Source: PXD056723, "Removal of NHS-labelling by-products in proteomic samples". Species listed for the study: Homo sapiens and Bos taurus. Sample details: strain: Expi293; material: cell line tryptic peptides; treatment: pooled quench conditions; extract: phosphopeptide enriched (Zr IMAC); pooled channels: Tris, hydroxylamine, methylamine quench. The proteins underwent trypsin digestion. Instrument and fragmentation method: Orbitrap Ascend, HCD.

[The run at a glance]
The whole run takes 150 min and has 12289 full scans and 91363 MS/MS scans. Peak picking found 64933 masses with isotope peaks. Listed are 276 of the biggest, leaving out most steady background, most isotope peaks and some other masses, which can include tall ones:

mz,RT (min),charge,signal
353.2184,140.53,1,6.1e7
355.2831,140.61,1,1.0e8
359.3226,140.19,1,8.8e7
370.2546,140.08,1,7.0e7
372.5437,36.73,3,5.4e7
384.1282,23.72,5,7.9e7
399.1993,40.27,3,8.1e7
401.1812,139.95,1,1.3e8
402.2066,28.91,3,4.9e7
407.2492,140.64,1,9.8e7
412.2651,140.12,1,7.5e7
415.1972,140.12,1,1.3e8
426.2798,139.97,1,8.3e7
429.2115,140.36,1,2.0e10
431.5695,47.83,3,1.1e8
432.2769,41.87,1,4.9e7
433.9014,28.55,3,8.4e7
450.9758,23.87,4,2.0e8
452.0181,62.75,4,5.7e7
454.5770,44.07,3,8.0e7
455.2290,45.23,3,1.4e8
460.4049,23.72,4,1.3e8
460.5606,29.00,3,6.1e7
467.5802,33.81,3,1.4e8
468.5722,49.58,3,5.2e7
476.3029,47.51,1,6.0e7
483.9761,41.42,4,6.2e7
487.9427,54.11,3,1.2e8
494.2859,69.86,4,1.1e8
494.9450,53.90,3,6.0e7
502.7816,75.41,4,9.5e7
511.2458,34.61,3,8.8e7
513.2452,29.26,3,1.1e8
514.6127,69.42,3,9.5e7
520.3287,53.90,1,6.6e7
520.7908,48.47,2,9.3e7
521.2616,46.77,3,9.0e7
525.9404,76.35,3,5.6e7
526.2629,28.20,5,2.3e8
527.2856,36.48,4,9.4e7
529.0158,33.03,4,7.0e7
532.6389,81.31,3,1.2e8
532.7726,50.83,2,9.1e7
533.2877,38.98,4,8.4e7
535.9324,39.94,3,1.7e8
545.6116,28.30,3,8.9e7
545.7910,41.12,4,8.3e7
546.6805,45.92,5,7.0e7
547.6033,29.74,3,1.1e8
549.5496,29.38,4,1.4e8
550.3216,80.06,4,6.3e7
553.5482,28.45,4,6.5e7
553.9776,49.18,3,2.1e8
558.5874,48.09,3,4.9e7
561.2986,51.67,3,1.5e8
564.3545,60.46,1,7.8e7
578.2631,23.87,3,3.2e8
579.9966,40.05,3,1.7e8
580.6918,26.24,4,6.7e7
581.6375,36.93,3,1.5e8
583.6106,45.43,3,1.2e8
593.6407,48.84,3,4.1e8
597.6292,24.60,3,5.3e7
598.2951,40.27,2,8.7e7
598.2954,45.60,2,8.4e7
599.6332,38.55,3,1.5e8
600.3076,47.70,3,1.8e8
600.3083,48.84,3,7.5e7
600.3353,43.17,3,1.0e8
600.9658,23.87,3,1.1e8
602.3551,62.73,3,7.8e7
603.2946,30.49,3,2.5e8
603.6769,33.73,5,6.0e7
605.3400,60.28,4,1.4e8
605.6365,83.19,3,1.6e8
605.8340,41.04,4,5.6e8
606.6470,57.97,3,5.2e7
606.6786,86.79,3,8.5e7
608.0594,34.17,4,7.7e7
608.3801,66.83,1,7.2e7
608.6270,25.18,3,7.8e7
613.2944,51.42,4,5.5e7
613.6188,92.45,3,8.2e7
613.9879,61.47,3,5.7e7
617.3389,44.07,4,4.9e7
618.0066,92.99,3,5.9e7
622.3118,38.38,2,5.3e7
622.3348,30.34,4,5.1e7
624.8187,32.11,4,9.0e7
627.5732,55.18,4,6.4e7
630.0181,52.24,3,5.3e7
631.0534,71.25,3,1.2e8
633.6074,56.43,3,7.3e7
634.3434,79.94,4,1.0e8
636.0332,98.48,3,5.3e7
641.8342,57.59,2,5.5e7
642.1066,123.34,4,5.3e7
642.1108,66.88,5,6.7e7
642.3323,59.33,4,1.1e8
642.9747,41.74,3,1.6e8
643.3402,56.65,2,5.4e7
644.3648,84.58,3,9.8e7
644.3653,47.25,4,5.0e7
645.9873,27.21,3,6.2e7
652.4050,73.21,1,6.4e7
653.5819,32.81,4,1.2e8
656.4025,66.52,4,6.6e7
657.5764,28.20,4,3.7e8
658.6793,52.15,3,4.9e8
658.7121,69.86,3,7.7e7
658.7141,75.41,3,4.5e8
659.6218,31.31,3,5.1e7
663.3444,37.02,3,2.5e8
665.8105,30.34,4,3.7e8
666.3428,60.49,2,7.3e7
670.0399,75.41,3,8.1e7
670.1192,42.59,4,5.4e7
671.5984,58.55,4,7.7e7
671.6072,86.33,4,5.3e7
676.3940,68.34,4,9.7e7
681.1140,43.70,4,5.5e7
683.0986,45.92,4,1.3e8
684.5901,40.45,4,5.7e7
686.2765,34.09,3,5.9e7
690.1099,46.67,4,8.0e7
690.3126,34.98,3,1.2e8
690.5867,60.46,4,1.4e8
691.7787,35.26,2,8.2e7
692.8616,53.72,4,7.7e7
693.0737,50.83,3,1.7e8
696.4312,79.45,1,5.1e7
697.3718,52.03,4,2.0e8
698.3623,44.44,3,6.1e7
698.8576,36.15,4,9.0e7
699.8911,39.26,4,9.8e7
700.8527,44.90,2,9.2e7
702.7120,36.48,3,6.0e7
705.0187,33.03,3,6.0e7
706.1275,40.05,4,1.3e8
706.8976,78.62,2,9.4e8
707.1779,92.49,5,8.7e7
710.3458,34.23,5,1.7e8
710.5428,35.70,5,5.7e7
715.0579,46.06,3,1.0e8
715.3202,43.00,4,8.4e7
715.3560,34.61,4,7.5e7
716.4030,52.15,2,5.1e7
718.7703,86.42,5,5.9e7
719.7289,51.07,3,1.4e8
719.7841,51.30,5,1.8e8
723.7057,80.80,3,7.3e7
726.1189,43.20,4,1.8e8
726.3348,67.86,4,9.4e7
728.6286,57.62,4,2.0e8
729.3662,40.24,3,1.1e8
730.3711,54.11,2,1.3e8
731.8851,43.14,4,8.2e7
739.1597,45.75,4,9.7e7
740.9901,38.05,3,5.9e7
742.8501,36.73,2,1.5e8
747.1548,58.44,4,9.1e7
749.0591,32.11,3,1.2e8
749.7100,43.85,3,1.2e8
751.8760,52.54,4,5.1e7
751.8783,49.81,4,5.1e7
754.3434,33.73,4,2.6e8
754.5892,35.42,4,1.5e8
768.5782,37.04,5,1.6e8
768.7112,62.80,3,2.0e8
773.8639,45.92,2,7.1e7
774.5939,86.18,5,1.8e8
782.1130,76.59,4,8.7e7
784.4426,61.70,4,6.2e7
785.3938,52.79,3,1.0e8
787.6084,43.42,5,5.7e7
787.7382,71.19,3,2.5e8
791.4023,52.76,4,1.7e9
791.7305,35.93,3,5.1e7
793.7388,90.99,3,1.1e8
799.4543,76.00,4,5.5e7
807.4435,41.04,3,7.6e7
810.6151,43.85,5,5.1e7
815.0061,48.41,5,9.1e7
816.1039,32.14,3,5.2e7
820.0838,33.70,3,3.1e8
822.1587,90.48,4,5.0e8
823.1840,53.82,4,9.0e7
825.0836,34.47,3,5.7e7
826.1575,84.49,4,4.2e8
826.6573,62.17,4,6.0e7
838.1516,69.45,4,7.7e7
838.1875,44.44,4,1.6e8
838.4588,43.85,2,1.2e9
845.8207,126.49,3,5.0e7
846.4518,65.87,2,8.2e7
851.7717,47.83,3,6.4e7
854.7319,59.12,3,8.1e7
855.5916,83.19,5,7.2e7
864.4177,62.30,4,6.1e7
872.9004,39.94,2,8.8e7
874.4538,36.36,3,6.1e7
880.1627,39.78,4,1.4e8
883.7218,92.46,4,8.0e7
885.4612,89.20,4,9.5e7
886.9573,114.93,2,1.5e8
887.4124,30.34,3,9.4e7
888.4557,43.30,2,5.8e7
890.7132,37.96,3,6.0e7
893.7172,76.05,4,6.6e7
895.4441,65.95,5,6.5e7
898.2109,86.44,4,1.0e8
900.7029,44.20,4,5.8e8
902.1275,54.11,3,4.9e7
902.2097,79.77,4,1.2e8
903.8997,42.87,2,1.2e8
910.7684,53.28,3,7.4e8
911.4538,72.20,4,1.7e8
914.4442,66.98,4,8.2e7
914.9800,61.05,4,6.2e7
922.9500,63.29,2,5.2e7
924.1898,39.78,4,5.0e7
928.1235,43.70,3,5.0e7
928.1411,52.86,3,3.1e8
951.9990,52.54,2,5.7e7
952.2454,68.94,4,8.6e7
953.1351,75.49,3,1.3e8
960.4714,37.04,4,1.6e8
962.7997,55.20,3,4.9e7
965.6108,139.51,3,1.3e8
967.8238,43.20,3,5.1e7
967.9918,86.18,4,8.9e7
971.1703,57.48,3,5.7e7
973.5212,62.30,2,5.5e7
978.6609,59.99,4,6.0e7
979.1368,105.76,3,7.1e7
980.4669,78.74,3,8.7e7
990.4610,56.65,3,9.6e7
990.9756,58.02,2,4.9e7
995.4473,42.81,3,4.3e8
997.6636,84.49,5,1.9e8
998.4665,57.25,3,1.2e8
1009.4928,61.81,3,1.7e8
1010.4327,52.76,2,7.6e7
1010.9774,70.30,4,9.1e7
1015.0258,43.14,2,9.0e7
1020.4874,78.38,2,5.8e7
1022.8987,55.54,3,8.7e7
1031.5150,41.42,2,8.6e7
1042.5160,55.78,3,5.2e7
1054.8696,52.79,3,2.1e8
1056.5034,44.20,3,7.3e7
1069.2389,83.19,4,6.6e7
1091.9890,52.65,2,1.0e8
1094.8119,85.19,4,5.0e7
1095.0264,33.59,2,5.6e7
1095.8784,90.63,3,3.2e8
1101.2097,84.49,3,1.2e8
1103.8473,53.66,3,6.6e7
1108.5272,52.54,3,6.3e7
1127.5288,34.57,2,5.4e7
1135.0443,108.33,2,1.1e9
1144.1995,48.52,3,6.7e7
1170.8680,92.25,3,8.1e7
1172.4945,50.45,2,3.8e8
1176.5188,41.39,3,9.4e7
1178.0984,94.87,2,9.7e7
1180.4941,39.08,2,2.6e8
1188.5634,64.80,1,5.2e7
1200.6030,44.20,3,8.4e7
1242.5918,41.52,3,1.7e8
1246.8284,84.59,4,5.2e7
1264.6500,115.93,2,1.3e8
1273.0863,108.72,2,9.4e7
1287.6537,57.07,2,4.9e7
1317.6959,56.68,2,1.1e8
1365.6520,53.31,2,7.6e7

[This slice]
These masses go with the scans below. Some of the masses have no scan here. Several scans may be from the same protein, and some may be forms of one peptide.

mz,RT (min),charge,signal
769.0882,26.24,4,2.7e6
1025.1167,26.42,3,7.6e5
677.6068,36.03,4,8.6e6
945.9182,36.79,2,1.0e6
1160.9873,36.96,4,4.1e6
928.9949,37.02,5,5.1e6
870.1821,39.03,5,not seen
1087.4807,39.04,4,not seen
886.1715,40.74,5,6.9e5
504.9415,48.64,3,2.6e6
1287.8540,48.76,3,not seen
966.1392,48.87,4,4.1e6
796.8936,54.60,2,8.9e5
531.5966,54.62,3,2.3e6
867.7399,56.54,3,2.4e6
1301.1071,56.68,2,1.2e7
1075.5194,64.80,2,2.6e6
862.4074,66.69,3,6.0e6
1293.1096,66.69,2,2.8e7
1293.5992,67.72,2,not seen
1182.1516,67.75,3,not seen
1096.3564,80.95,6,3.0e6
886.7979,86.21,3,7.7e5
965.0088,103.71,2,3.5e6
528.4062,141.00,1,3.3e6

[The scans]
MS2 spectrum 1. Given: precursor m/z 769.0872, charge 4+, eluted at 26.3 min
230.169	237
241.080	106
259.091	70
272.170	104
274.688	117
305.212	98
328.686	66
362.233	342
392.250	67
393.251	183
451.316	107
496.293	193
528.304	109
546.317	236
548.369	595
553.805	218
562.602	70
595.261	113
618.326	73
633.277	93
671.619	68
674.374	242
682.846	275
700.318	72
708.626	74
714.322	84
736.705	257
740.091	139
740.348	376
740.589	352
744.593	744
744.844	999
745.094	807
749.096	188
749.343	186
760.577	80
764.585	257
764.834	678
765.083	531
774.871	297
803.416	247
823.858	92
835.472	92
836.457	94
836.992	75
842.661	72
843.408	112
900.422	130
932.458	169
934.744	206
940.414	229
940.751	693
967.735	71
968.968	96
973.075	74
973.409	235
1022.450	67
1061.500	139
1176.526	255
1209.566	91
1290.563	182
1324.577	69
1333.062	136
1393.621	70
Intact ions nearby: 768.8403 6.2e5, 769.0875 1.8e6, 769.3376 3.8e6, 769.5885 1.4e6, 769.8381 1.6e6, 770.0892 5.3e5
Top candidate: (+304.21)-GPSQEEEDNHS(+79.97)DEEDRASEPK(+304.21) [near certain]
Source protein: Zinc finger CCCH domain-containing protein 18 (ZC3H18, Q86VM9)
Ions assigned:
- 744.844: prec-H3PO4^4+ iso1
- 745.094: prec-H3PO4^4+ iso2
- 744.593: prec-H3PO4^4+
- 764.834: prec-NH3^4+
- 548.369: y2
- 765.083: prec-NH3^4+ iso1
- 362.233: b1
- 774.871: y11-H3PO4^2+
- 682.846: y9^2+
- 764.585: prec-H2O^4+
- 1176.526: b8
- 803.416: b5
- 674.374: b4
- 546.317: b3
- 553.805: y7^2+
- 496.293: y6^2+
- 1290.563: b9
- 932.458: b6
- 1061.500: b7
- 900.422: y13-H3PO4^2+
- 274.688: y2^2+
- 595.261: y12^3+
- 843.408: y12-H3PO4^2+
- 528.304: b3-H2O
- 451.316: y1
- 241.080: internal-EE-H2O
- 305.212: whole tag
- 633.277: y13^3+
- 823.858: y11^2+
- 835.472: y5
- 714.322: b10^2+
- 618.326: y8^2+
- 842.661: b19^3+
- 259.091: internal-EE
- 671.619: y14^3+
- 1022.450: y15-H3PO4^2+

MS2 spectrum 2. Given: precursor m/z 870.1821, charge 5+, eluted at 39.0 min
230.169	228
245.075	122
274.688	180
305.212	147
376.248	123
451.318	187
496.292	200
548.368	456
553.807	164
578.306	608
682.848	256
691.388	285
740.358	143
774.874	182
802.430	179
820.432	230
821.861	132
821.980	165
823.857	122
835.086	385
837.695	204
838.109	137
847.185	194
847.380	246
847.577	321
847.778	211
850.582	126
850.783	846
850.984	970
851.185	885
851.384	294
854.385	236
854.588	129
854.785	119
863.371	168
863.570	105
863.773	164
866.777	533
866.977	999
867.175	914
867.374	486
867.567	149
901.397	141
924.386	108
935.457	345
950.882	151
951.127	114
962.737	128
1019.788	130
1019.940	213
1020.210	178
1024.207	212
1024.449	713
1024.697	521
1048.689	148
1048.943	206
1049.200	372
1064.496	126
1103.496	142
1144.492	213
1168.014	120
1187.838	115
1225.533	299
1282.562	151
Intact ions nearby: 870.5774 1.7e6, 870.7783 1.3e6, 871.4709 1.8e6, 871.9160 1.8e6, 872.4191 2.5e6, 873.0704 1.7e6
Compared with scan 1, this peptide measures about 1273.55 Da heavier. Recurring here: that scan's y1, y2, y2^2+, y6^2+, y7^2+, y9^2+ and y11^2+.
Top candidate: (+304.21)-ASDLEDEESAARGPSQEEEDNHS(+79.97)DEEDRASEPK(+304.21) [very likely]
Source protein: Zinc finger CCCH domain-containing protein 18 (ZC3H18, Q86VM9)
Ions assigned:
- 866.977: prec-NH3^5+ iso1
- 867.175: prec-NH3^5+ iso2
- 578.306: b3
- 866.777: prec-NH3^5+
- 867.374: prec-NH3^5+ iso3
- 548.368: y2
- 935.457: b6
- 1225.533: b20^2+
- 691.388: b4
- 682.848: y9^2+
- 820.432: b5
- 496.292: y6^2+
- 451.318: y1
- 774.874: y11-H3PO4^2+
- 274.688: y2^2+
- 553.807: y7^2+
- 1282.562: b21^2+
- 305.212: whole tag
- 740.358: y10^2+
- 1103.496: b18^2+
- 850.582: prec-H3PO4^5+
- 1064.496: b7
- 376.248: b1
- 823.857: y11^2+
- 1168.014: b19^2+

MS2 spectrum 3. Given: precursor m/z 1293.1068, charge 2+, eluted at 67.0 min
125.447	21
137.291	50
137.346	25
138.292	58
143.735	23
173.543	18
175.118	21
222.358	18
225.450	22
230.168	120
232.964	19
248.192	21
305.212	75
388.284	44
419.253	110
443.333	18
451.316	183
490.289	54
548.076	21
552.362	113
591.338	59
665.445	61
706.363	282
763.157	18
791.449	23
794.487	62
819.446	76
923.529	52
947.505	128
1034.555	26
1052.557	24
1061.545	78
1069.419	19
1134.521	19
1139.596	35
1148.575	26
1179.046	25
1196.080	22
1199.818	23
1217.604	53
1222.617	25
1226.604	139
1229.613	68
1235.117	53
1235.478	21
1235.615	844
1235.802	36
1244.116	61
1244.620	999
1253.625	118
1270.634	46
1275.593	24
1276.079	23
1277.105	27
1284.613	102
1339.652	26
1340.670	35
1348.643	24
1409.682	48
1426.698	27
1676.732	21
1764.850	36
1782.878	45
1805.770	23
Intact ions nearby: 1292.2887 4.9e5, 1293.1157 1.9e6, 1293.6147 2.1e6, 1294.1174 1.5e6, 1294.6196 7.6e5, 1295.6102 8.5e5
Top candidate: (+304.21)-NATDLQNSS(+79.97)MSEEELTK(+304.21) [near certain]
Source protein: Peroxisomal biogenesis factor 19 (PEX19, P40855)
Ions assigned:
- 706.363: b4
- 451.316: y1
- 947.505: b6
- 1253.625: y8-NH3
- 552.362: y2
- 419.253: b1
- 1061.545: b7
- 819.446: b5
- 305.212: whole tag
- 794.487: y4
- 665.445: y3
- 1244.116: prec-H3PO4^2+
- 591.338: b3
- 490.289: b2
- 1217.604: b9-H3PO4
- 923.529: y5
- 1270.634: y8
- 1139.596: y7
- 1426.698: y10-H3PO4
- 1034.555: y6-H2O
- 1339.652: y9-H3PO4
- 1148.575: b8
- 1348.643: b10-H3PO4
- 791.449: a5

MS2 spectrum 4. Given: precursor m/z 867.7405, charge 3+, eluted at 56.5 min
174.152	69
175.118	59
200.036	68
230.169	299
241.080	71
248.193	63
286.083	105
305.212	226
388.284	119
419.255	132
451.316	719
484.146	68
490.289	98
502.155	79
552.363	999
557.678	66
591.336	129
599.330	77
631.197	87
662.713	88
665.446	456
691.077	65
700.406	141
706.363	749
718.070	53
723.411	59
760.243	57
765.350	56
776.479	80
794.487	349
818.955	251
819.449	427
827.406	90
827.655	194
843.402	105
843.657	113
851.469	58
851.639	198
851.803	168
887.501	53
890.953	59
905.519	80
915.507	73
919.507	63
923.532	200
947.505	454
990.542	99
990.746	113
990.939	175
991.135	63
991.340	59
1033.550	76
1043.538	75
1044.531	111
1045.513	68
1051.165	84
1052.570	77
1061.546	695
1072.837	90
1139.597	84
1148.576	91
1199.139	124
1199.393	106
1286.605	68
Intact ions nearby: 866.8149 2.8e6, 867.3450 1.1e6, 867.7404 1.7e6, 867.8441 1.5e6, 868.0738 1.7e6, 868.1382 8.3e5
Relative to scan 3, this peptide measures about 16.00 Da heavier. Shared peaks include scan 3's b7, b8, y1, y2, y3, y4, y5 and y7.
Top candidate: (+304.21)-NATDLQNSS(+79.97)M(+15.99)SEEELTK(+304.21) [very likely]; or (+304.21)-NATDLQNSSM(+15.99)S(+79.97)EEELTK(+304.21) [long shot]
Source protein: Peroxisomal biogenesis factor 19 (PEX19, P40855)
Ions assigned for the first candidate:
- 552.363: y2
- 706.363: b4
- 451.316: y1
- 1061.546: b7
- 665.446: y3
- 947.505: b6
- 819.449: b5
- 794.487: y4
- 305.212: whole tag
- 923.532: y5
- 419.255: b1
- 591.336: b3
- 490.289: b2
- 1148.576: b8
- 1139.597: y7
- 776.479: y4-H2O
- 905.519: y5-H2O
- 1052.570: y6
- 1033.550: a7
- 1043.538: b7-H2O
- 919.507: a6

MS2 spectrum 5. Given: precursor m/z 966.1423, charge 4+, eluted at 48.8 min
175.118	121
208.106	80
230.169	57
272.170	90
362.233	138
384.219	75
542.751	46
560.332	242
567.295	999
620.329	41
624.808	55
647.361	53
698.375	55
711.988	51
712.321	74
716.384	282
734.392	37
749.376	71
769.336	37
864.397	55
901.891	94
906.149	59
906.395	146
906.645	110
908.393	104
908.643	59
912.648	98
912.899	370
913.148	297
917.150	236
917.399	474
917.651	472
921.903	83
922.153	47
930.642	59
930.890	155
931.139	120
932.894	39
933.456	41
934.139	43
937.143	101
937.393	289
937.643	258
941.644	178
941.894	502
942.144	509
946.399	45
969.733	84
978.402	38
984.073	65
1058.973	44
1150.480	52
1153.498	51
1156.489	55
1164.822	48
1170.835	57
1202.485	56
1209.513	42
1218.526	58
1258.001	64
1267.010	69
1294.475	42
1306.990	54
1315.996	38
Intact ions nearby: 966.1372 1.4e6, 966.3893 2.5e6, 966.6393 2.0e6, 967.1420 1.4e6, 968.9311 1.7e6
Top candidate: (+304.21)-GPTSS(+79.97)PC(+57.02)EEEGDEGEEDRTS(+79.97)DLRDEASSVTR [toss-up]; or (+304.21)-GPTSS(+79.97)PC(+57.02)EEEGDEGEEDRT(+79.97)SDLRDEASSVTR [long shot]
Source protein: Zinc finger CCCH domain-containing protein 18 (ZC3H18, Q86VM9)
Ions assigned for the first candidate:
- 567.295: y10^2+
- 942.144: prec-H3PO4^4+ iso2
- 941.894: prec-H3PO4^4+ iso1
- 716.384: b5-H3PO4
- 560.332: b3
- 941.644: prec-H3PO4^4+
- 362.233: b1
- 175.118: y1
- 749.376: y7
- 1267.010: y22^2+
- 1258.001: y22-H2O^2+
- 1202.485: y21^2+
- 624.808: y11^2+
- 864.397: y8
- 647.361: b4
- 1153.498: y21-H3PO4^2+
- 620.329: y6
- 1315.996: b21-H3PO4^2+

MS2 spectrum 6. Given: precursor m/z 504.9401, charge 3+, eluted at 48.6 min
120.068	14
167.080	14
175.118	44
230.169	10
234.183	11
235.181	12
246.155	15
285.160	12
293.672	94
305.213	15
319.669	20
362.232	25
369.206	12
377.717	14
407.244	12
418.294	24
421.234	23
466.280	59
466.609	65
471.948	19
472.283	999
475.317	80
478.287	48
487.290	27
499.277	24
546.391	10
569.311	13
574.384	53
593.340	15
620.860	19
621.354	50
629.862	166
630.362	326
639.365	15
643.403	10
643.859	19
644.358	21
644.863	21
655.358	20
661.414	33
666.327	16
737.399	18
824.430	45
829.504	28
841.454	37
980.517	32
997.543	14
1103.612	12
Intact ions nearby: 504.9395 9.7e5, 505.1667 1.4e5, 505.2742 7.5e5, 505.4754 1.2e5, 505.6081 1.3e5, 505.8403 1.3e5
Top candidate: (+304.21)-LGVSVS(+79.97)PSRAR [near certain]
Source protein: Zinc finger CCCH domain-containing protein 18 (ZC3H18, Q86VM9)
Ions assigned:
- 472.283: prec-H3PO4^3+
- 293.672: y5^2+
- 475.317: b2
- 574.384: b3
- 175.118: y1
- 841.454: y8-H3PO4
- 661.414: b4
- 829.504: b6-H3PO4
- 418.294: b1
- 499.277: y10-H3PO4^2+
- 421.234: y8-H3PO4^2+
- 655.358: y6-H3PO4
- 620.860: b10-H3PO4^2+
- 305.213: whole tag
- 246.155: y2
- 997.543: y10-H3PO4
- 377.717: y7-H3PO4^2+
- 569.311: y5-NH3
- 285.160: y5-NH3^2+
- 546.391: a3
- 643.403: b4-H2O

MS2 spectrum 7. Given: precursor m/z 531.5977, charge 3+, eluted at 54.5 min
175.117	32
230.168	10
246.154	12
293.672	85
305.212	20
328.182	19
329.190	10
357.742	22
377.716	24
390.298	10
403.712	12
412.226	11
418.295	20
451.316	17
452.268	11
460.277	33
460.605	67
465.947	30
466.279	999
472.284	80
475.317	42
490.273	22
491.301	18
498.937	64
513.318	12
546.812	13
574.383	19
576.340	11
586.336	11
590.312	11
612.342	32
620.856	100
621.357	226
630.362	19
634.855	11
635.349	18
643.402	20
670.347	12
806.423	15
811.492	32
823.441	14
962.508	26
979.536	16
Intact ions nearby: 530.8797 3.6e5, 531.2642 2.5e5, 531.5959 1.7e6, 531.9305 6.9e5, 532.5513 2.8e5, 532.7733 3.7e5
Relative to scan 6, this peptide measures about 79.97 Da heavier. The peaks in common include scan 6's b1, b2, b3, y1, y2 and y5^2+.
Top candidate: (+304.21)-LGVS(+79.97)VS(+79.97)PSRAR [near certain]
Source protein: Zinc finger CCCH domain-containing protein 18 (ZC3H18, Q86VM9)
Ions assigned:
- 293.672: y5^2+
- 498.937: prec-H3PO4^3+
- 475.317: b2
- 175.117: y1
- 377.716: y7-H3PO4^2+
- 418.295: b1
- 643.402: b4-H3PO4
- 305.212: whole tag
- 574.383: b3
- 328.182: y6-H3PO4^2+
- 246.154: y2
- 586.336: y5
- 390.298: a1

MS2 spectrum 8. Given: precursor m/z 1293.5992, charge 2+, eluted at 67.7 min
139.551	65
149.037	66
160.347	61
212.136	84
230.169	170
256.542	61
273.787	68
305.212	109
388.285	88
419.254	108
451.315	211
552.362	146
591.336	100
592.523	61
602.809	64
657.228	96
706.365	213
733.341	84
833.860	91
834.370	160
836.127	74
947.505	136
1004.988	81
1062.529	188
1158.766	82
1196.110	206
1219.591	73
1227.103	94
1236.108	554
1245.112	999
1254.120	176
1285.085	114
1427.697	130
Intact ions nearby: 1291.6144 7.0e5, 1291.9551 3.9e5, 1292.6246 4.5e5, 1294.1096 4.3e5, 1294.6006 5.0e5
Relative to scan 3, this peptide measures about 0.98 Da heavier. The peaks in common include that scan's b1, b3, b4, b6, y1 and y2. Moved by the same mass: that scan's b7 to 1062.529.
Top candidate: (+304.21)-NATDLQN(+0.98)SSMS(+79.97)EEELTK(+304.21) [very likely]
Source protein: Peroxisomal biogenesis factor 19 (PEX19, P40855)
Ions assigned:
- 706.365: b4
- 451.315: y1
- 1062.529: b7
- 552.362: y2
- 947.505: b6
- 1285.085: prec-NH3^2+
- 305.212: whole tag
- 419.254: b1
- 591.336: b3

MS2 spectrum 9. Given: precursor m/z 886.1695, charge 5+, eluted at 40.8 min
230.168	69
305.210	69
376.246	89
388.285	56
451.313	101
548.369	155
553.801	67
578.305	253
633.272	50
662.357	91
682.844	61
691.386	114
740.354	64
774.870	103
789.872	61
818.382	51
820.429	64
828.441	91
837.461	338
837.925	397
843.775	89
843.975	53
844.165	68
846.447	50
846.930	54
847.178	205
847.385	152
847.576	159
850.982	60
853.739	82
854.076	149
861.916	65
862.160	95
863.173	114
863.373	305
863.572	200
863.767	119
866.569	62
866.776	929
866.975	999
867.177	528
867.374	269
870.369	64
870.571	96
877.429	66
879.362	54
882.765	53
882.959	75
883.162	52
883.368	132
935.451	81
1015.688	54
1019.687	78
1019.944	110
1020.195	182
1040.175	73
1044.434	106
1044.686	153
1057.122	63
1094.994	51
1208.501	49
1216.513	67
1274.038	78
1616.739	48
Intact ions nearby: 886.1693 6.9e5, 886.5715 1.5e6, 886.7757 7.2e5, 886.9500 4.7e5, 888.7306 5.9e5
Against scan 2, the neutral mass is about 79.94 Da heavier. Recurring here: scan 2's b4, b5, b6, y1, y2, y7^2+, y9^2+ and y10^2+.
Top candidate: (+304.21)-ASDLEDEESAARGPS(+79.97)QEEEDNHS(+79.97)DEEDRASEPK(+304.21) [likely]
Source protein: Zinc finger CCCH domain-containing protein 18 (ZC3H18, Q86VM9), if the peptide is right
Ions assigned:
- 578.305: b3
- 548.369: y2
- 883.368: prec-NH3^5+ iso3
- 691.386: b4
- 774.870: y11-H3PO4^2+
- 451.313: y1
- 376.246: b1
- 935.451: b6
- 882.959: prec-NH3^5+ iso1
- 305.210: whole tag
- 553.801: y7^2+
- 1216.513: b20-H3PO4^2+
- 740.354: y10^2+
- 820.429: b5
- 866.569: prec-H3PO4^5+
- 789.872: b12^2+
- 682.844: y9^2+
- 882.765: prec-NH3^5+
- 883.162: prec-NH3^5+ iso2
- 818.382: b13^2+
- 633.272: y13^3+

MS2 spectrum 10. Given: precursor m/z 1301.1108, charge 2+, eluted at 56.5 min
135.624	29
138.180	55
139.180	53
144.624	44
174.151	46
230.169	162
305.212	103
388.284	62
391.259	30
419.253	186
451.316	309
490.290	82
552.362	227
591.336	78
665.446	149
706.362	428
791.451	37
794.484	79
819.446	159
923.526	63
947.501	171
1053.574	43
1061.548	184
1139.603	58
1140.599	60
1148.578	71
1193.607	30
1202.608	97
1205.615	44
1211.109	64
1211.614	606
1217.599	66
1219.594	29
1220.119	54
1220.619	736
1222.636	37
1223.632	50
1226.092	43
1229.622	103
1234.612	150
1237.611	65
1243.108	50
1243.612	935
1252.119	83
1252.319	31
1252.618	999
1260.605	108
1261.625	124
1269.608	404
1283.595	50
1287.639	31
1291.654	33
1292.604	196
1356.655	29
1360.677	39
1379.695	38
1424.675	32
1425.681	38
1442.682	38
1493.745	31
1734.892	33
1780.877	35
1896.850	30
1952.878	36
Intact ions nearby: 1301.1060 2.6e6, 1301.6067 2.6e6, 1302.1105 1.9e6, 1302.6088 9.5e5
Same neutral mass as scan 4, at another charge and at about the same time. The peaks in common include scan 4's b7, b8, y1, y2, y3, y4, y5 and y7.
Top candidate: (+304.21)-NATDLQNSS(+79.97)M(+15.99)SEEELTK(+304.21) [very likely]
Source protein: Peroxisomal biogenesis factor 19 (PEX19, P40855)
Ions assigned:
- 706.362: b4
- 1269.608: y8-NH3
- 451.316: y1
- 552.362: y2
- 419.253: b1
- 1061.548: b7
- 947.501: b6
- 819.446: b5
- 665.446: y3
- 305.212: whole tag
- 1252.119: prec-H3PO4^2+
- 490.290: b2
- 794.484: y4
- 591.336: b3
- 1148.578: b8
- 1217.599: b9-H3PO4
- 923.526: y5
- 1140.599: y7 iso1
- 1139.603: y7
- 1223.632: y8-CH4SO iso1
- 1442.682: y10-H3PO4
- 791.451: a5
- 1222.636: y8-CH4SO
- 391.259: a1

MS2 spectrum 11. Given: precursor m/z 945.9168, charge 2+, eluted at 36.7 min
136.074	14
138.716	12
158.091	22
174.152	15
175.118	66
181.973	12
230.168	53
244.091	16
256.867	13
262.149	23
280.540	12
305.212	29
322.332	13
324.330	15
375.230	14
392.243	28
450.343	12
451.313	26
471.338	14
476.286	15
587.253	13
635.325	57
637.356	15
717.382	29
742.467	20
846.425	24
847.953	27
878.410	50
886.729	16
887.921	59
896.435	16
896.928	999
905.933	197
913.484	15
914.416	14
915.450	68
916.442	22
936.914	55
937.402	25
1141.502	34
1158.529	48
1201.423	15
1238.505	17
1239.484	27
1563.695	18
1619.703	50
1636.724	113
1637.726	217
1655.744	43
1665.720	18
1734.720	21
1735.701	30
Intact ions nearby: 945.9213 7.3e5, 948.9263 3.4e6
Top candidate: (+304.21)-SQDQDS(+79.97)EVNELSR [near certain]
Source protein: Zinc finger CCCH domain-containing protein 18 (ZC3H18, Q86VM9)
Ions assigned:
- 896.928: prec-H3PO4^2+
- 915.450: y8-H3PO4
- 175.118: y1
- 635.325: b3
- 936.914: prec-H2O^2+
- 878.410: b5
- 1158.529: y10-H3PO4
- 305.212: whole tag
- 717.382: y6
- 392.243: b1
- 1239.484: y10-NH3
- 937.402: prec-NH3^2+
- 846.425: y7
- 262.149: y2
- 158.091: y1-NH3
- 1238.505: y10-H2O
- 244.091: internal-QD
- 375.230: y3

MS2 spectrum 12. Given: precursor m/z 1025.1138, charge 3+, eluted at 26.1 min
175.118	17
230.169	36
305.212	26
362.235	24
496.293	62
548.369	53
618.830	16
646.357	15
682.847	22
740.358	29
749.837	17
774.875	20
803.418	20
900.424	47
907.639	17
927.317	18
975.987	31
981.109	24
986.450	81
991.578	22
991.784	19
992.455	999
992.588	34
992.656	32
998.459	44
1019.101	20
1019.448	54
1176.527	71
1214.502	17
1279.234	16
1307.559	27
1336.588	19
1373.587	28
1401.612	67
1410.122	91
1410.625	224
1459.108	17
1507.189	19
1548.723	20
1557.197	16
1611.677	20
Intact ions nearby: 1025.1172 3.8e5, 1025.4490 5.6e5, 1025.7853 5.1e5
The same neutral mass as scan 1, in a different charge state and at about the same time. The peaks in common include that scan's b1, b5, b8, y2, y6^2+ and y9^2+.
Top candidate: (+304.21)-GPSQEEEDNHS(+79.97)DEEDRASEPK(+304.21) [very likely]
Source protein: Zinc finger CCCH domain-containing protein 18 (ZC3H18, Q86VM9)
Ions assigned:
- 992.455: prec-H3PO4^3+
- 1176.527: b8
- 496.293: y6^2+
- 1019.448: prec-NH3^3+
- 548.369: y2
- 900.424: y13-H3PO4^2+
- 740.358: y10^2+
- 1307.559: y20-H3PO4^2+
- 305.212: whole tag
- 362.235: b1
- 991.578: y6
- 682.847: y9^2+
- 803.418: b5
- 774.875: y11-H3PO4^2+
- 1548.723: y11-H3PO4
- 1611.677: b12-H3PO4
- 1214.502: b19-H3PO4^2+

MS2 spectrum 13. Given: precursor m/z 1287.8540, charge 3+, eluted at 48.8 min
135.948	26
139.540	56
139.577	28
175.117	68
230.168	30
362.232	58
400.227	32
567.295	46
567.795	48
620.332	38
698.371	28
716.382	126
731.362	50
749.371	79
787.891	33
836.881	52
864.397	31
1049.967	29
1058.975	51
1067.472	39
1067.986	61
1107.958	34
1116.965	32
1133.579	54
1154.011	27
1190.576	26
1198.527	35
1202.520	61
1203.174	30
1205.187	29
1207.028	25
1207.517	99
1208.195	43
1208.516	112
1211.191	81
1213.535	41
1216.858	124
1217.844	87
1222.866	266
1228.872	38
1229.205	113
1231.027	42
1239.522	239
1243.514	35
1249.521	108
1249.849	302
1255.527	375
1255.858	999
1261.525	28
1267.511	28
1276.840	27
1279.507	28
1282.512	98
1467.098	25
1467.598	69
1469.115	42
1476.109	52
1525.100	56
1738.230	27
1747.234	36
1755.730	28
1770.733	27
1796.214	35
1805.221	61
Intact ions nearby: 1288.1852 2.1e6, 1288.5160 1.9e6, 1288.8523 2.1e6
Top candidate: (+304.21)-GPTSS(+79.97)PC(+57.02)EEEGDEGEEDRTS(+79.97)DLRDEASSVTR [toss-up]; or (+304.21)-GPTSS(+79.97)PC(+57.02)EEEGDEGEEDRT(+79.97)SDLRDEASSVTR [long shot]; or (+304.21)-GPTS(+79.97)SPC(+57.02)EEEGDEGEEDRTS(+79.97)DLRDEASSVTR [long shot]
Source protein: Zinc finger CCCH domain-containing protein 18 (ZC3H18, Q86VM9), if the peptide is right
Ions assigned for the first candidate:
- 716.382: b5-H3PO4
- 749.371: y7
- 175.117: y1
- 362.232: b1
- 1133.579: y10
- 836.881: y14^2+
- 731.362: y7-H2O
- 567.795: y10^2+ iso1
- 567.295: y10^2+
- 1067.472: y19-H3PO4^2+
- 620.332: y6
- 1107.958: y19-NH3^2+
- 787.891: y14-H3PO4^2+
- 864.397: y8

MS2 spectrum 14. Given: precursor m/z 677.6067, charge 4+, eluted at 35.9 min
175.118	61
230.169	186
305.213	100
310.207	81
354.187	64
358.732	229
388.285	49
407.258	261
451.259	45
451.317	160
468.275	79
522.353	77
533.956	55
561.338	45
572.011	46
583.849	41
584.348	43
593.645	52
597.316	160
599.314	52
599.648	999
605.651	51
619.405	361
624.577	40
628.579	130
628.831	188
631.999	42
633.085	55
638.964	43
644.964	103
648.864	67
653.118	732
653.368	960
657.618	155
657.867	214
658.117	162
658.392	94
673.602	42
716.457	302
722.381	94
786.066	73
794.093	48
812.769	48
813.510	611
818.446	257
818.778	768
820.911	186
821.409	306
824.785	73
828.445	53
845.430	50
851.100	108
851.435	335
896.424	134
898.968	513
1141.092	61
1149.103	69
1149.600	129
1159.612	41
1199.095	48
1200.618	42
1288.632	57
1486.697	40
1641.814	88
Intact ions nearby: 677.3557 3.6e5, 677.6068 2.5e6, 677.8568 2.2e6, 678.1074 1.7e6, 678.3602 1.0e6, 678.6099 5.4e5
Top candidate: (+304.21)-YEPSDK(+304.21)DRQS(+79.97)PPPAK(+304.21) [near certain]
Source protein: Zinc finger CCCH domain-containing protein 18 (ZC3H18, Q86VM9)
Ions assigned:
- 653.368: prec-H3PO4^4+ iso1
- 653.118: prec-H3PO4^4+
- 813.510: y5
- 898.968: b10-H3PO4^2+
- 619.405: y3
- 716.457: y4
- 407.258: y5^2+
- 358.732: y4^2+
- 451.317: y1
- 597.316: b2
- 896.424: b5
- 305.213: whole tag
- 722.381: b7^2+
- 310.207: y3^2+
- 468.275: b1
- 522.353: y2
- 533.956: b8^3+
- 584.348: y8-H3PO4^2+ iso1
- 583.849: y8-H3PO4^2+

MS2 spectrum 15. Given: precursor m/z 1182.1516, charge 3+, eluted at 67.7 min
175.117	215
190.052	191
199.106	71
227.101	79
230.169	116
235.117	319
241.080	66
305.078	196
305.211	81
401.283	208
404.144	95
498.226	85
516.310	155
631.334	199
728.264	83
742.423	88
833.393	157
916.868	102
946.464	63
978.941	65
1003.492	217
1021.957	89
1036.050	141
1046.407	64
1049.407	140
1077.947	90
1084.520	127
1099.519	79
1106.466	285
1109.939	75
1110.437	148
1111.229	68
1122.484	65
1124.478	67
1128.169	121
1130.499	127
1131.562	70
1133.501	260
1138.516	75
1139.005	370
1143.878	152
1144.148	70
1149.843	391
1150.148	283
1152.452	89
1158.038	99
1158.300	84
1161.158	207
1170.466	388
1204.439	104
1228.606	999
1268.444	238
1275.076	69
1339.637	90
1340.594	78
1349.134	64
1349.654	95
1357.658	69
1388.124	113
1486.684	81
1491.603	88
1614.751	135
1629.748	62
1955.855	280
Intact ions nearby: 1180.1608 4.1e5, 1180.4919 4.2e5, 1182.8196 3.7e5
Top candidate: (+42.01)-M(+15.99)DVAES(+79.97)PERDPHSPEDEEQPQGLSDDDILR [near certain]
Source protein: Zinc finger CCCH domain-containing protein 18 (ZC3H18, Q86VM9)
Ions assigned:
- 1228.606: y11
- 1170.466: b10-H3PO4
- 1139.005: y20^2+
- 235.117: internal-PH
- 1955.855: y17
- 1268.444: b10
- 1003.492: y9
- 175.117: y1
- 401.283: y3
- 631.334: y5
- 305.078: b2
- 190.052: b1
- 833.393: y7
- 516.310: y4
- 1110.437: b19-H3PO4^2+ iso1
- 1614.751: y14
- 1130.499: y20-NH3^2+
- 1204.439: b10-CH4SO
- 916.868: b16-H3PO4^2+
- 404.144: b3
- 1339.637: y12-NH3
- 1021.957: y18^2+
- 1491.603: b13-H3PO4
- 498.226: internal-PERD
- 728.264: internal-PEDEEQ
- 227.101: internal-PE
- 1109.939: b19-H3PO4^2+
- 199.106: internal-PE-CO
- 1131.562: y10
- 241.080: b2-CH4SO
- 946.464: y8

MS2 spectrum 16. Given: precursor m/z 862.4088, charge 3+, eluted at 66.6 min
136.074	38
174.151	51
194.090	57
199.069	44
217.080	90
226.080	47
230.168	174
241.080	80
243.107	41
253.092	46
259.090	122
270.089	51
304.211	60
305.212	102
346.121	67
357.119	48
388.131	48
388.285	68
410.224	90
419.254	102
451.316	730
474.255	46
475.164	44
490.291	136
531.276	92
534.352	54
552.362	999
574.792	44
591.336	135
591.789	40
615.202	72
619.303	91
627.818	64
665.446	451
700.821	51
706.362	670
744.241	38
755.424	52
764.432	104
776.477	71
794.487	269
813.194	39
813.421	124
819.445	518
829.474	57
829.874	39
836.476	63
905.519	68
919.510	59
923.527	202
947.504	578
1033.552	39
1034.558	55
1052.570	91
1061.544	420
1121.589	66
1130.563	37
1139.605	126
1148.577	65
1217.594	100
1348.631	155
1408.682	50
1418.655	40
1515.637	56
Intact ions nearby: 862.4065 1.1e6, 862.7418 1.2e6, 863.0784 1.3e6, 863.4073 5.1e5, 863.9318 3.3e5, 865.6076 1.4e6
The same neutral mass as scan 3, at another charge and at about the same time. Recurring here: scan 3's b7, b8, y1, y2, y3, y4, y5 and y7.
Top candidate: (+304.21)-NATDLQNSS(+79.97)MSEEELTK(+304.21) [very likely]
Source protein: Peroxisomal biogenesis factor 19 (PEX19, P40855)
Ions assigned:
- 552.362: y2
- 451.316: y1
- 706.362: b4
- 947.504: b6
- 819.445: b5
- 665.446: y3
- 1061.544: b7
- 794.487: y4
- 923.527: y5
- 1348.631: b10-H3PO4
- 490.291: b2
- 591.336: b3
- 1139.605: y7
- 259.090: internal-EE
- 305.212: whole tag
- 419.254: b1
- 1217.594: b9-H3PO4
- 1052.570: y6
- 217.080: internal-TD
- 241.080: internal-EE-H2O
- 776.477: y4-H2O
- 905.519: y5-H2O
- 346.121: internal-SEE
- 1121.589: y7-H2O
- 1148.577: b8
- 919.510: a6
- 1515.637: b11-H2O
- 1034.558: y6-H2O
- 534.352: y2-H2O
- 388.131: internal-EEE
- 475.164: internal-SEEE
- 199.069: internal-TD-H2O
- 243.107: internal-QN
- 1033.552: a7
- 1130.563: b8-H2O

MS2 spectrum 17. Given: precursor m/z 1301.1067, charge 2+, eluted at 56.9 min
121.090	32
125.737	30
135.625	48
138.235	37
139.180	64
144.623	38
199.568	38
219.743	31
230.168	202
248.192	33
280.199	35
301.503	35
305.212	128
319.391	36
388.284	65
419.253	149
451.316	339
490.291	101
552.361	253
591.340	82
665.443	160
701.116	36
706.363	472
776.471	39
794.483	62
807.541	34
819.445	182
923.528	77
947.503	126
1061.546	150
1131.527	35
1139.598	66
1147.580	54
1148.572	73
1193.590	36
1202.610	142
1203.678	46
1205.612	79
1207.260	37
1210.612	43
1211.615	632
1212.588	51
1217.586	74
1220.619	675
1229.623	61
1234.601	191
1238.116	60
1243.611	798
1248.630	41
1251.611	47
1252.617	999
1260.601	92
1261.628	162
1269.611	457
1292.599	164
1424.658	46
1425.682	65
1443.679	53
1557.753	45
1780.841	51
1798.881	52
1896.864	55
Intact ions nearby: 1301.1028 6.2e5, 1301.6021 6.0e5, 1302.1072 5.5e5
Same neutral mass as scan 4, in a different charge state and at about the same time. Shared peaks include scan 4's b7, b8, y1, y2, y3, y4, y5 and y7.
Top candidate: (+304.21)-NATDLQNSS(+79.97)M(+15.99)SEEELTK(+304.21) [very likely]
Source protein: Peroxisomal biogenesis factor 19 (PEX19, P40855)
Ions assigned:
- 706.363: b4
- 1269.611: y8-NH3
- 451.316: y1
- 552.361: y2
- 819.445: b5
- 1292.599: prec-NH3^2+
- 665.443: y3
- 1061.546: b7
- 419.253: b1
- 305.212: whole tag
- 947.503: b6
- 490.291: b2
- 591.340: b3
- 923.528: y5
- 1217.586: b9-H3PO4
- 1148.572: b8
- 1139.598: y7
- 794.483: y4
- 776.471: y4-H2O

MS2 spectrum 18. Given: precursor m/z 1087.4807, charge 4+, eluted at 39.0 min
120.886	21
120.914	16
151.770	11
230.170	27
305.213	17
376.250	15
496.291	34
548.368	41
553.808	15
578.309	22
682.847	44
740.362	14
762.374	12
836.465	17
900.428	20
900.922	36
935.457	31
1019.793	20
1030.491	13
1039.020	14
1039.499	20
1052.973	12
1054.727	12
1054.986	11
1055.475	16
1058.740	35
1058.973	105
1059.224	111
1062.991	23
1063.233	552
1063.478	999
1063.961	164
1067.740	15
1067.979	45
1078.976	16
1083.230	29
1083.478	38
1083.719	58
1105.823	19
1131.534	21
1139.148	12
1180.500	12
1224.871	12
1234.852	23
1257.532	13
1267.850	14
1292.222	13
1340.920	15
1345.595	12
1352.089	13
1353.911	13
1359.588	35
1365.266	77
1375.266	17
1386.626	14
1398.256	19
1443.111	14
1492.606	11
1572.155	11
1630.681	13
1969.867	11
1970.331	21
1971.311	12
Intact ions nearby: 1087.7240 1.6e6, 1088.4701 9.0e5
Top candidate: (+304.21)-ASDLEDEESAARGPSQEEEDNHS(+79.97)DEEDRASEPK(+304.21) [toss-up]; or (+304.21)-ASDLEDEES(+79.97)AARGPSQEEEDNHSDEEDRASEPK(+304.21) [long shot]; or (+304.21)-ASDLEDEESAARGPS(+79.97)QEEEDNHSDEEDRASEPK(+304.21) [long shot]
Source protein: Zinc finger CCCH domain-containing protein 18 (ZC3H18, Q86VM9)
Ions assigned for the first candidate:
- 682.847: y9^2+
- 548.368: y2
- 1083.478: prec-NH3^4+ iso1
- 900.922: y13-H3PO4^2+ iso1
- 496.291: y6^2+
- 935.457: b6
- 1083.230: prec-NH3^4+
- 1062.991: prec-H3PO4^4+
- 578.309: b3
- 900.428: y13-H3PO4^2+
- 305.213: whole tag
- 376.250: b1
- 553.808: y7^2+
- 1443.111: b24-H3PO4^2+
- 740.362: y10^2+
- 1572.155: b26-H3PO4^2+

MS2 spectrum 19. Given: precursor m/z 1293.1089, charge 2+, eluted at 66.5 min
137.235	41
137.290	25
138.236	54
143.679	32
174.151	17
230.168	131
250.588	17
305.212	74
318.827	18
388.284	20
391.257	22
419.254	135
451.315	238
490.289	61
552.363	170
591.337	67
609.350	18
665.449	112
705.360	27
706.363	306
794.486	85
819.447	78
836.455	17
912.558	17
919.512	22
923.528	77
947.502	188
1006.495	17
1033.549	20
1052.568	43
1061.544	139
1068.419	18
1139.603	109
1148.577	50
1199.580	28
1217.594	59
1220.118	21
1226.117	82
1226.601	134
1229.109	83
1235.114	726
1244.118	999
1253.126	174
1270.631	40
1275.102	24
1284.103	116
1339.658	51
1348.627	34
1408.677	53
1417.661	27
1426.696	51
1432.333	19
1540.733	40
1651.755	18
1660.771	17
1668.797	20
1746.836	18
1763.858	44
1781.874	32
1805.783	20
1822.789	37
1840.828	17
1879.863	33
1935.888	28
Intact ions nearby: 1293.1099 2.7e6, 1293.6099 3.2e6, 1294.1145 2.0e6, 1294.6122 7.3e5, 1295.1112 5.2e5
The same neutral mass as scan 16, in a different charge state and at about the same time. Shared peaks include scan 16's b8, y1, y2, y3, y4, y5, y6 and y7.
Top candidate: (+304.21)-NATDLQNSS(+79.97)MSEEELTK(+304.21) [near certain]
Source protein: Peroxisomal biogenesis factor 19 (PEX19, P40855)
Ions assigned:
- 1244.118: prec-H3PO4^2+
- 706.363: b4
- 451.315: y1
- 947.502: b6
- 552.363: y2
- 1061.544: b7
- 419.254: b1
- 1284.103: prec-H2O^2+
- 665.449: y3
- 1139.603: y7
- 794.486: y4
- 819.447: b5
- 923.528: y5
- 305.212: whole tag
- 591.337: b3
- 490.289: b2
- 1217.594: b9-H3PO4
- 1426.696: y10-H3PO4
- 1339.658: y9-H3PO4
- 1148.577: b8
- 1052.568: y6
- 1270.631: y8
- 1540.733: y11-H3PO4
- 1822.789: b14-H3PO4
- 1348.627: b10-H3PO4
- 1879.863: y13
- 1781.874: y13-H3PO4
- 1935.888: b15-H3PO4
- 919.512: a6
- 391.257: a1
- 1033.549: a7
- 1668.797: y12-H3PO4

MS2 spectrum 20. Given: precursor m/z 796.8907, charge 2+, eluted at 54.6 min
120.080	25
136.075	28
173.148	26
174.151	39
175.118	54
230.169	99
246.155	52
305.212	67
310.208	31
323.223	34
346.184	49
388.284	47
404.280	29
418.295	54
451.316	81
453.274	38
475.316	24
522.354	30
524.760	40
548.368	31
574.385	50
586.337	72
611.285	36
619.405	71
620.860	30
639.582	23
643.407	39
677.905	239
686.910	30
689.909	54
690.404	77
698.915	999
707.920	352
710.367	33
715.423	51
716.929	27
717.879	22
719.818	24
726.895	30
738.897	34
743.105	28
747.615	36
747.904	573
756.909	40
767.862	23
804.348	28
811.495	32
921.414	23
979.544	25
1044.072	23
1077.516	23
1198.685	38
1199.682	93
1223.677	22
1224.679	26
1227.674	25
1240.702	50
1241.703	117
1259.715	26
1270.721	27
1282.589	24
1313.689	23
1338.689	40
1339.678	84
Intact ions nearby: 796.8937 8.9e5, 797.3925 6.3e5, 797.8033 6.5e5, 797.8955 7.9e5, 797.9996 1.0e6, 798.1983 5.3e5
The same neutral mass as scan 7, in a different charge state and at about the same time. The peaks in common include scan 7's b1, b2, b3, y1, y2 and y5.
Top candidate: (+304.21)-LGVS(+79.97)VS(+79.97)PSRAR [very likely]
Source protein: Zinc finger CCCH domain-containing protein 18 (ZC3H18, Q86VM9)
Ions assigned:
- 747.904: prec-H3PO4^2+
- 586.337: y5
- 305.212: whole tag
- 418.295: b1
- 175.118: y1
- 246.155: y2
- 574.385: b3
- 643.407: b4-H3PO4
- 475.316: b2
- 921.414: y8-H3PO4
- 1077.516: y10-H3PO4

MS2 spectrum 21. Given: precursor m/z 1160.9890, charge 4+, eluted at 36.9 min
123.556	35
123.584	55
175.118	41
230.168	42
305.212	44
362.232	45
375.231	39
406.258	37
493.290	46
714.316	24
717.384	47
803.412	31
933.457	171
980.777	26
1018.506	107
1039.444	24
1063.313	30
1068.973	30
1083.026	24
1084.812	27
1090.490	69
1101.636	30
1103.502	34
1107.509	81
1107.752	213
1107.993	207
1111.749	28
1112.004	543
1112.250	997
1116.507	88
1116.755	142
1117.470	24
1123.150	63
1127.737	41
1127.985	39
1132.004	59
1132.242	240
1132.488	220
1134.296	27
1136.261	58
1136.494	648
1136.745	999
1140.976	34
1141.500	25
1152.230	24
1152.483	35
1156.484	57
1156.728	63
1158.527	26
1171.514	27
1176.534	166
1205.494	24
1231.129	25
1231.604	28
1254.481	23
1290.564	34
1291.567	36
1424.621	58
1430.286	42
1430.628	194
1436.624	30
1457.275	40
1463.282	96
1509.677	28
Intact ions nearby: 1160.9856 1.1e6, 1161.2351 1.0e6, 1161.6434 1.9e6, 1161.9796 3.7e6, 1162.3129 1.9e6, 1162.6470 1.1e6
Compared with scan 1, this peptide measures about 1567.61 Da heavier. Recurring here: scan 1's b1, b5, b8, b9 and b10^2+.
Top candidate: (+304.21)-GPSQEEEDNHS(+79.97)DEEDRAS(+79.97)EPK(+304.21)SQDQDSEVNELSR [very likely]
Source protein: Zinc finger CCCH domain-containing protein 18 (ZC3H18, Q86VM9)
Ions assigned:
- 1136.745: prec-H3PO4^4+ iso1
- 1136.494: prec-H3PO4^4+
- 933.457: y8
- 1176.534: b8
- 1018.506: y15^2+
- 1156.728: prec-NH3^4+
- 1156.484: prec-H2O^4+
- 717.384: y6
- 362.232: b1
- 305.212: whole tag
- 175.118: y1
- 375.231: y3
- 1291.567: y11
- 1290.564: b9
- 803.412: b5
- 1083.026: y16^2+
- 714.316: b10^2+
- 1117.470: b23^3+
- 1254.481: b19-H3PO4^2+

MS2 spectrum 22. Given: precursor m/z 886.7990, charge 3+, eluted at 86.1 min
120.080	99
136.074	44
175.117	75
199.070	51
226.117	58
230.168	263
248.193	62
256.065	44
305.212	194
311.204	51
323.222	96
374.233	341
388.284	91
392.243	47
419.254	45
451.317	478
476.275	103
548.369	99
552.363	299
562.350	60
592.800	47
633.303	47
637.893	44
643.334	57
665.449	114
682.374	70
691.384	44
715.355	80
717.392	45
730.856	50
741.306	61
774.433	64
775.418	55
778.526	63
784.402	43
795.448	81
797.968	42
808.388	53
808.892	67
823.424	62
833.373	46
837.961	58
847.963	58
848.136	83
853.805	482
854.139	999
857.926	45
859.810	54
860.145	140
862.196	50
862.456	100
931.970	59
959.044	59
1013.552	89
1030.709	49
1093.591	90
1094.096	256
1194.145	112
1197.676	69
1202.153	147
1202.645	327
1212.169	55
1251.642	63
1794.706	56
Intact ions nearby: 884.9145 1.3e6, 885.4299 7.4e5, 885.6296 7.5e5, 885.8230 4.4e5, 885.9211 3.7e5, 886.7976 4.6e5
Top candidate: (+304.21)-S(+79.97)PGDTAK(+304.21)DALFASQEK(+304.21) with an M+1 precursor [very likely]
Source protein: Peroxisomal biogenesis factor 19 (PEX19, P40855)
Ions assigned:
- 854.139: prec-H3PO4^3+ iso1
- 853.805: prec-H3PO4^3+
- 451.317: y1
- 1094.096: y15^2+ iso1
- 305.212: whole tag
- 120.080: imm(F)
- 1093.591: y15^2+
- 1013.552: y6
- 795.448: y4
- 1197.676: y8
- 741.306: b4
- 562.350: y2-H2O
- 959.044: y12^2+
- 931.970: b12^2+
- 643.334: b4-H3PO4
- 730.856: b8^2+
- 717.392: b9-H3PO4^2+
- 691.384: y3-NH3

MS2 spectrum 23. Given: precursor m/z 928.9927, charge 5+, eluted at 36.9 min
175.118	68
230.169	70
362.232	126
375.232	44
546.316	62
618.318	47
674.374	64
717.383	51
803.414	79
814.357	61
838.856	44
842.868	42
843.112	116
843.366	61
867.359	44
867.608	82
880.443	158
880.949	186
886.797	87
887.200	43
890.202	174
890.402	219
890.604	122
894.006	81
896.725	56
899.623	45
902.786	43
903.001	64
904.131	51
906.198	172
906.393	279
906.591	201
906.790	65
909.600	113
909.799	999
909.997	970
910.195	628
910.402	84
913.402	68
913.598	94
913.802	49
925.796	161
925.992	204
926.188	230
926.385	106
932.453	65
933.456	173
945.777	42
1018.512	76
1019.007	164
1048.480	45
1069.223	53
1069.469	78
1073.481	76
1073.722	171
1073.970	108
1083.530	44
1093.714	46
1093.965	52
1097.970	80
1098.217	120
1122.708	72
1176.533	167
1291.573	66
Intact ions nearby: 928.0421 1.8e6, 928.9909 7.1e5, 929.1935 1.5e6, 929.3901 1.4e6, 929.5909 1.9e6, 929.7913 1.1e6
The same neutral mass as scan 21, in a different charge state and at about the same time. Shared peaks include scan 21's b5, b8, y1, y3, y6, y8, y11 and y15^2+.
Top candidate: (+304.21)-GPSQEEEDNHS(+79.97)DEEDRAS(+79.97)EPK(+304.21)SQDQDSEVNELSR [toss-up]; or (+304.21)-GPSQEEEDNHS(+79.97)DEEDRASEPK(+304.21)S(+79.97)QDQDSEVNELSR [long shot]; or (+304.21)-GPSQEEEDNHSDEEDRAS(+79.97)EPK(+304.21)S(+79.97)QDQDSEVNELSR [long shot]
Source protein: Zinc finger CCCH domain-containing protein 18 (ZC3H18, Q86VM9)
Ions assigned for the first candidate:
- 933.456: y8
- 1176.533: b8
- 1019.007: y15^2+ iso1
- 362.232: b1
- 803.414: b5
- 1018.512: y15^2+
- 175.118: y1
- 1291.573: y11
- 932.453: b6
- 674.374: b4
- 546.316: b3
- 717.383: y6
- 618.318: y5
- 1048.480: y9
- 375.232: y3

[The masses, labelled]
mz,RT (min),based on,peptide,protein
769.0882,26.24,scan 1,(+304.21)-GPSQEEEDNHS(+79.97)DEEDRASEPK(+304.21),ZC3H18
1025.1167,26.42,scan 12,(+304.21)-GPSQEEEDNHS(+79.97)DEEDRASEPK(+304.21),ZC3H18
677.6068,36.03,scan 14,(+304.21)-YEPSDK(+304.21)DRQS(+79.97)PPPAK(+304.21),ZC3H18
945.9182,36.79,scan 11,(+304.21)-SQDQDS(+79.97)EVNELSR,ZC3H18
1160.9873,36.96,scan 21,(+304.21)-GPSQEEEDNHS(+79.97)DEEDRAS(+79.97)EPK(+304.21)SQDQDSEVNELSR,ZC3H18
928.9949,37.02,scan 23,(+304.21)-GPSQEEEDNHS(+79.97)DEEDRAS(+79.97)EPK(+304.21)SQDQDSEVNELSR (site uncertain),ZC3H18
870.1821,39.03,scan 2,(+304.21)-ASDLEDEESAARGPSQEEEDNHS(+79.97)DEEDRASEPK(+304.21),ZC3H18
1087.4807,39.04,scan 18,(+304.21)-ASDLEDEESAARGPSQEEEDNHS(+79.97)DEEDRASEPK(+304.21) (site uncertain),ZC3H18
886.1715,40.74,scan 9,(+304.21)-ASDLEDEESAARGPS(+79.97)QEEEDNHS(+79.97)DEEDRASEPK(+304.21) (uncertain),"ZC3H18, if the peptide is right"
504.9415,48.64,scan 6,(+304.21)-LGVSVS(+79.97)PSRAR,ZC3H18
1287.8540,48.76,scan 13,(+304.21)-GPTSS(+79.97)PC(+57.02)EEEGDEGEEDRTS(+79.97)DLRDEASSVTR (uncertain),"ZC3H18, if the peptide is right"
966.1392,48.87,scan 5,(+304.21)-GPTSS(+79.97)PC(+57.02)EEEGDEGEEDRTS(+79.97)DLRDEASSVTR (site uncertain),ZC3H18
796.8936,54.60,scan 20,(+304.21)-LGVS(+79.97)VS(+79.97)PSRAR,ZC3H18
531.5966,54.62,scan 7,(+304.21)-LGVS(+79.97)VS(+79.97)PSRAR,ZC3H18
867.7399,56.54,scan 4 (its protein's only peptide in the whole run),(+304.21)-NATDLQNSS(+79.97)M(+15.99)SEEELTK(+304.21) (site uncertain),PEX19 (rests on one peptide)
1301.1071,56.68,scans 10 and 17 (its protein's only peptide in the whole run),(+304.21)-NATDLQNSS(+79.97)M(+15.99)SEEELTK(+304.21),PEX19 (rests on one peptide)
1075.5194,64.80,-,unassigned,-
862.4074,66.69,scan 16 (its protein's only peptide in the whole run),(+304.21)-NATDLQNSS(+79.97)MSEEELTK(+304.21),PEX19 (rests on one peptide)
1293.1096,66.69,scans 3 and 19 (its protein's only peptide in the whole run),(+304.21)-NATDLQNSS(+79.97)MSEEELTK(+304.21),PEX19 (rests on one peptide)
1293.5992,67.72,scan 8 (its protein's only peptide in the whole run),(+304.21)-NATDLQN(+0.98)SSMS(+79.97)EEELTK(+304.21),PEX19 (rests on one peptide)
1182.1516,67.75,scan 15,(+42.01)-M(+15.99)DVAES(+79.97)PERDPHSPEDEEQPQGLSDDDILR,ZC3H18
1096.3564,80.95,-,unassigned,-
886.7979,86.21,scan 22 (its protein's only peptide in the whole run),(+304.21)-S(+79.97)PGDTAK(+304.21)DALFASQEK(+304.21) with an M+1 precursor,PEX19 (rests on one peptide)
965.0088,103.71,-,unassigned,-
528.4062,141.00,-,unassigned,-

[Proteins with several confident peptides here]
- Scans 1, 2, 5, 6, 7, 11, 12, 14, 15, 18, 20, 21 and 23: 8 peptides of Zinc finger CCCH domain-containing protein 18 (ZC3H18, Q86VM9). These scans cover residues 1-30, 45-121, 529-539 and 833-847 of its 953 residues. Scans 9 and 13 may belong here too.
- Scans 3, 4, 8, 10, 16, 17, 19 and 22: 2 peptides of Peroxisomal biogenesis factor 19 (PEX19, P40855). These scans cover residues 54-69 and 139-155 of its 299 residues.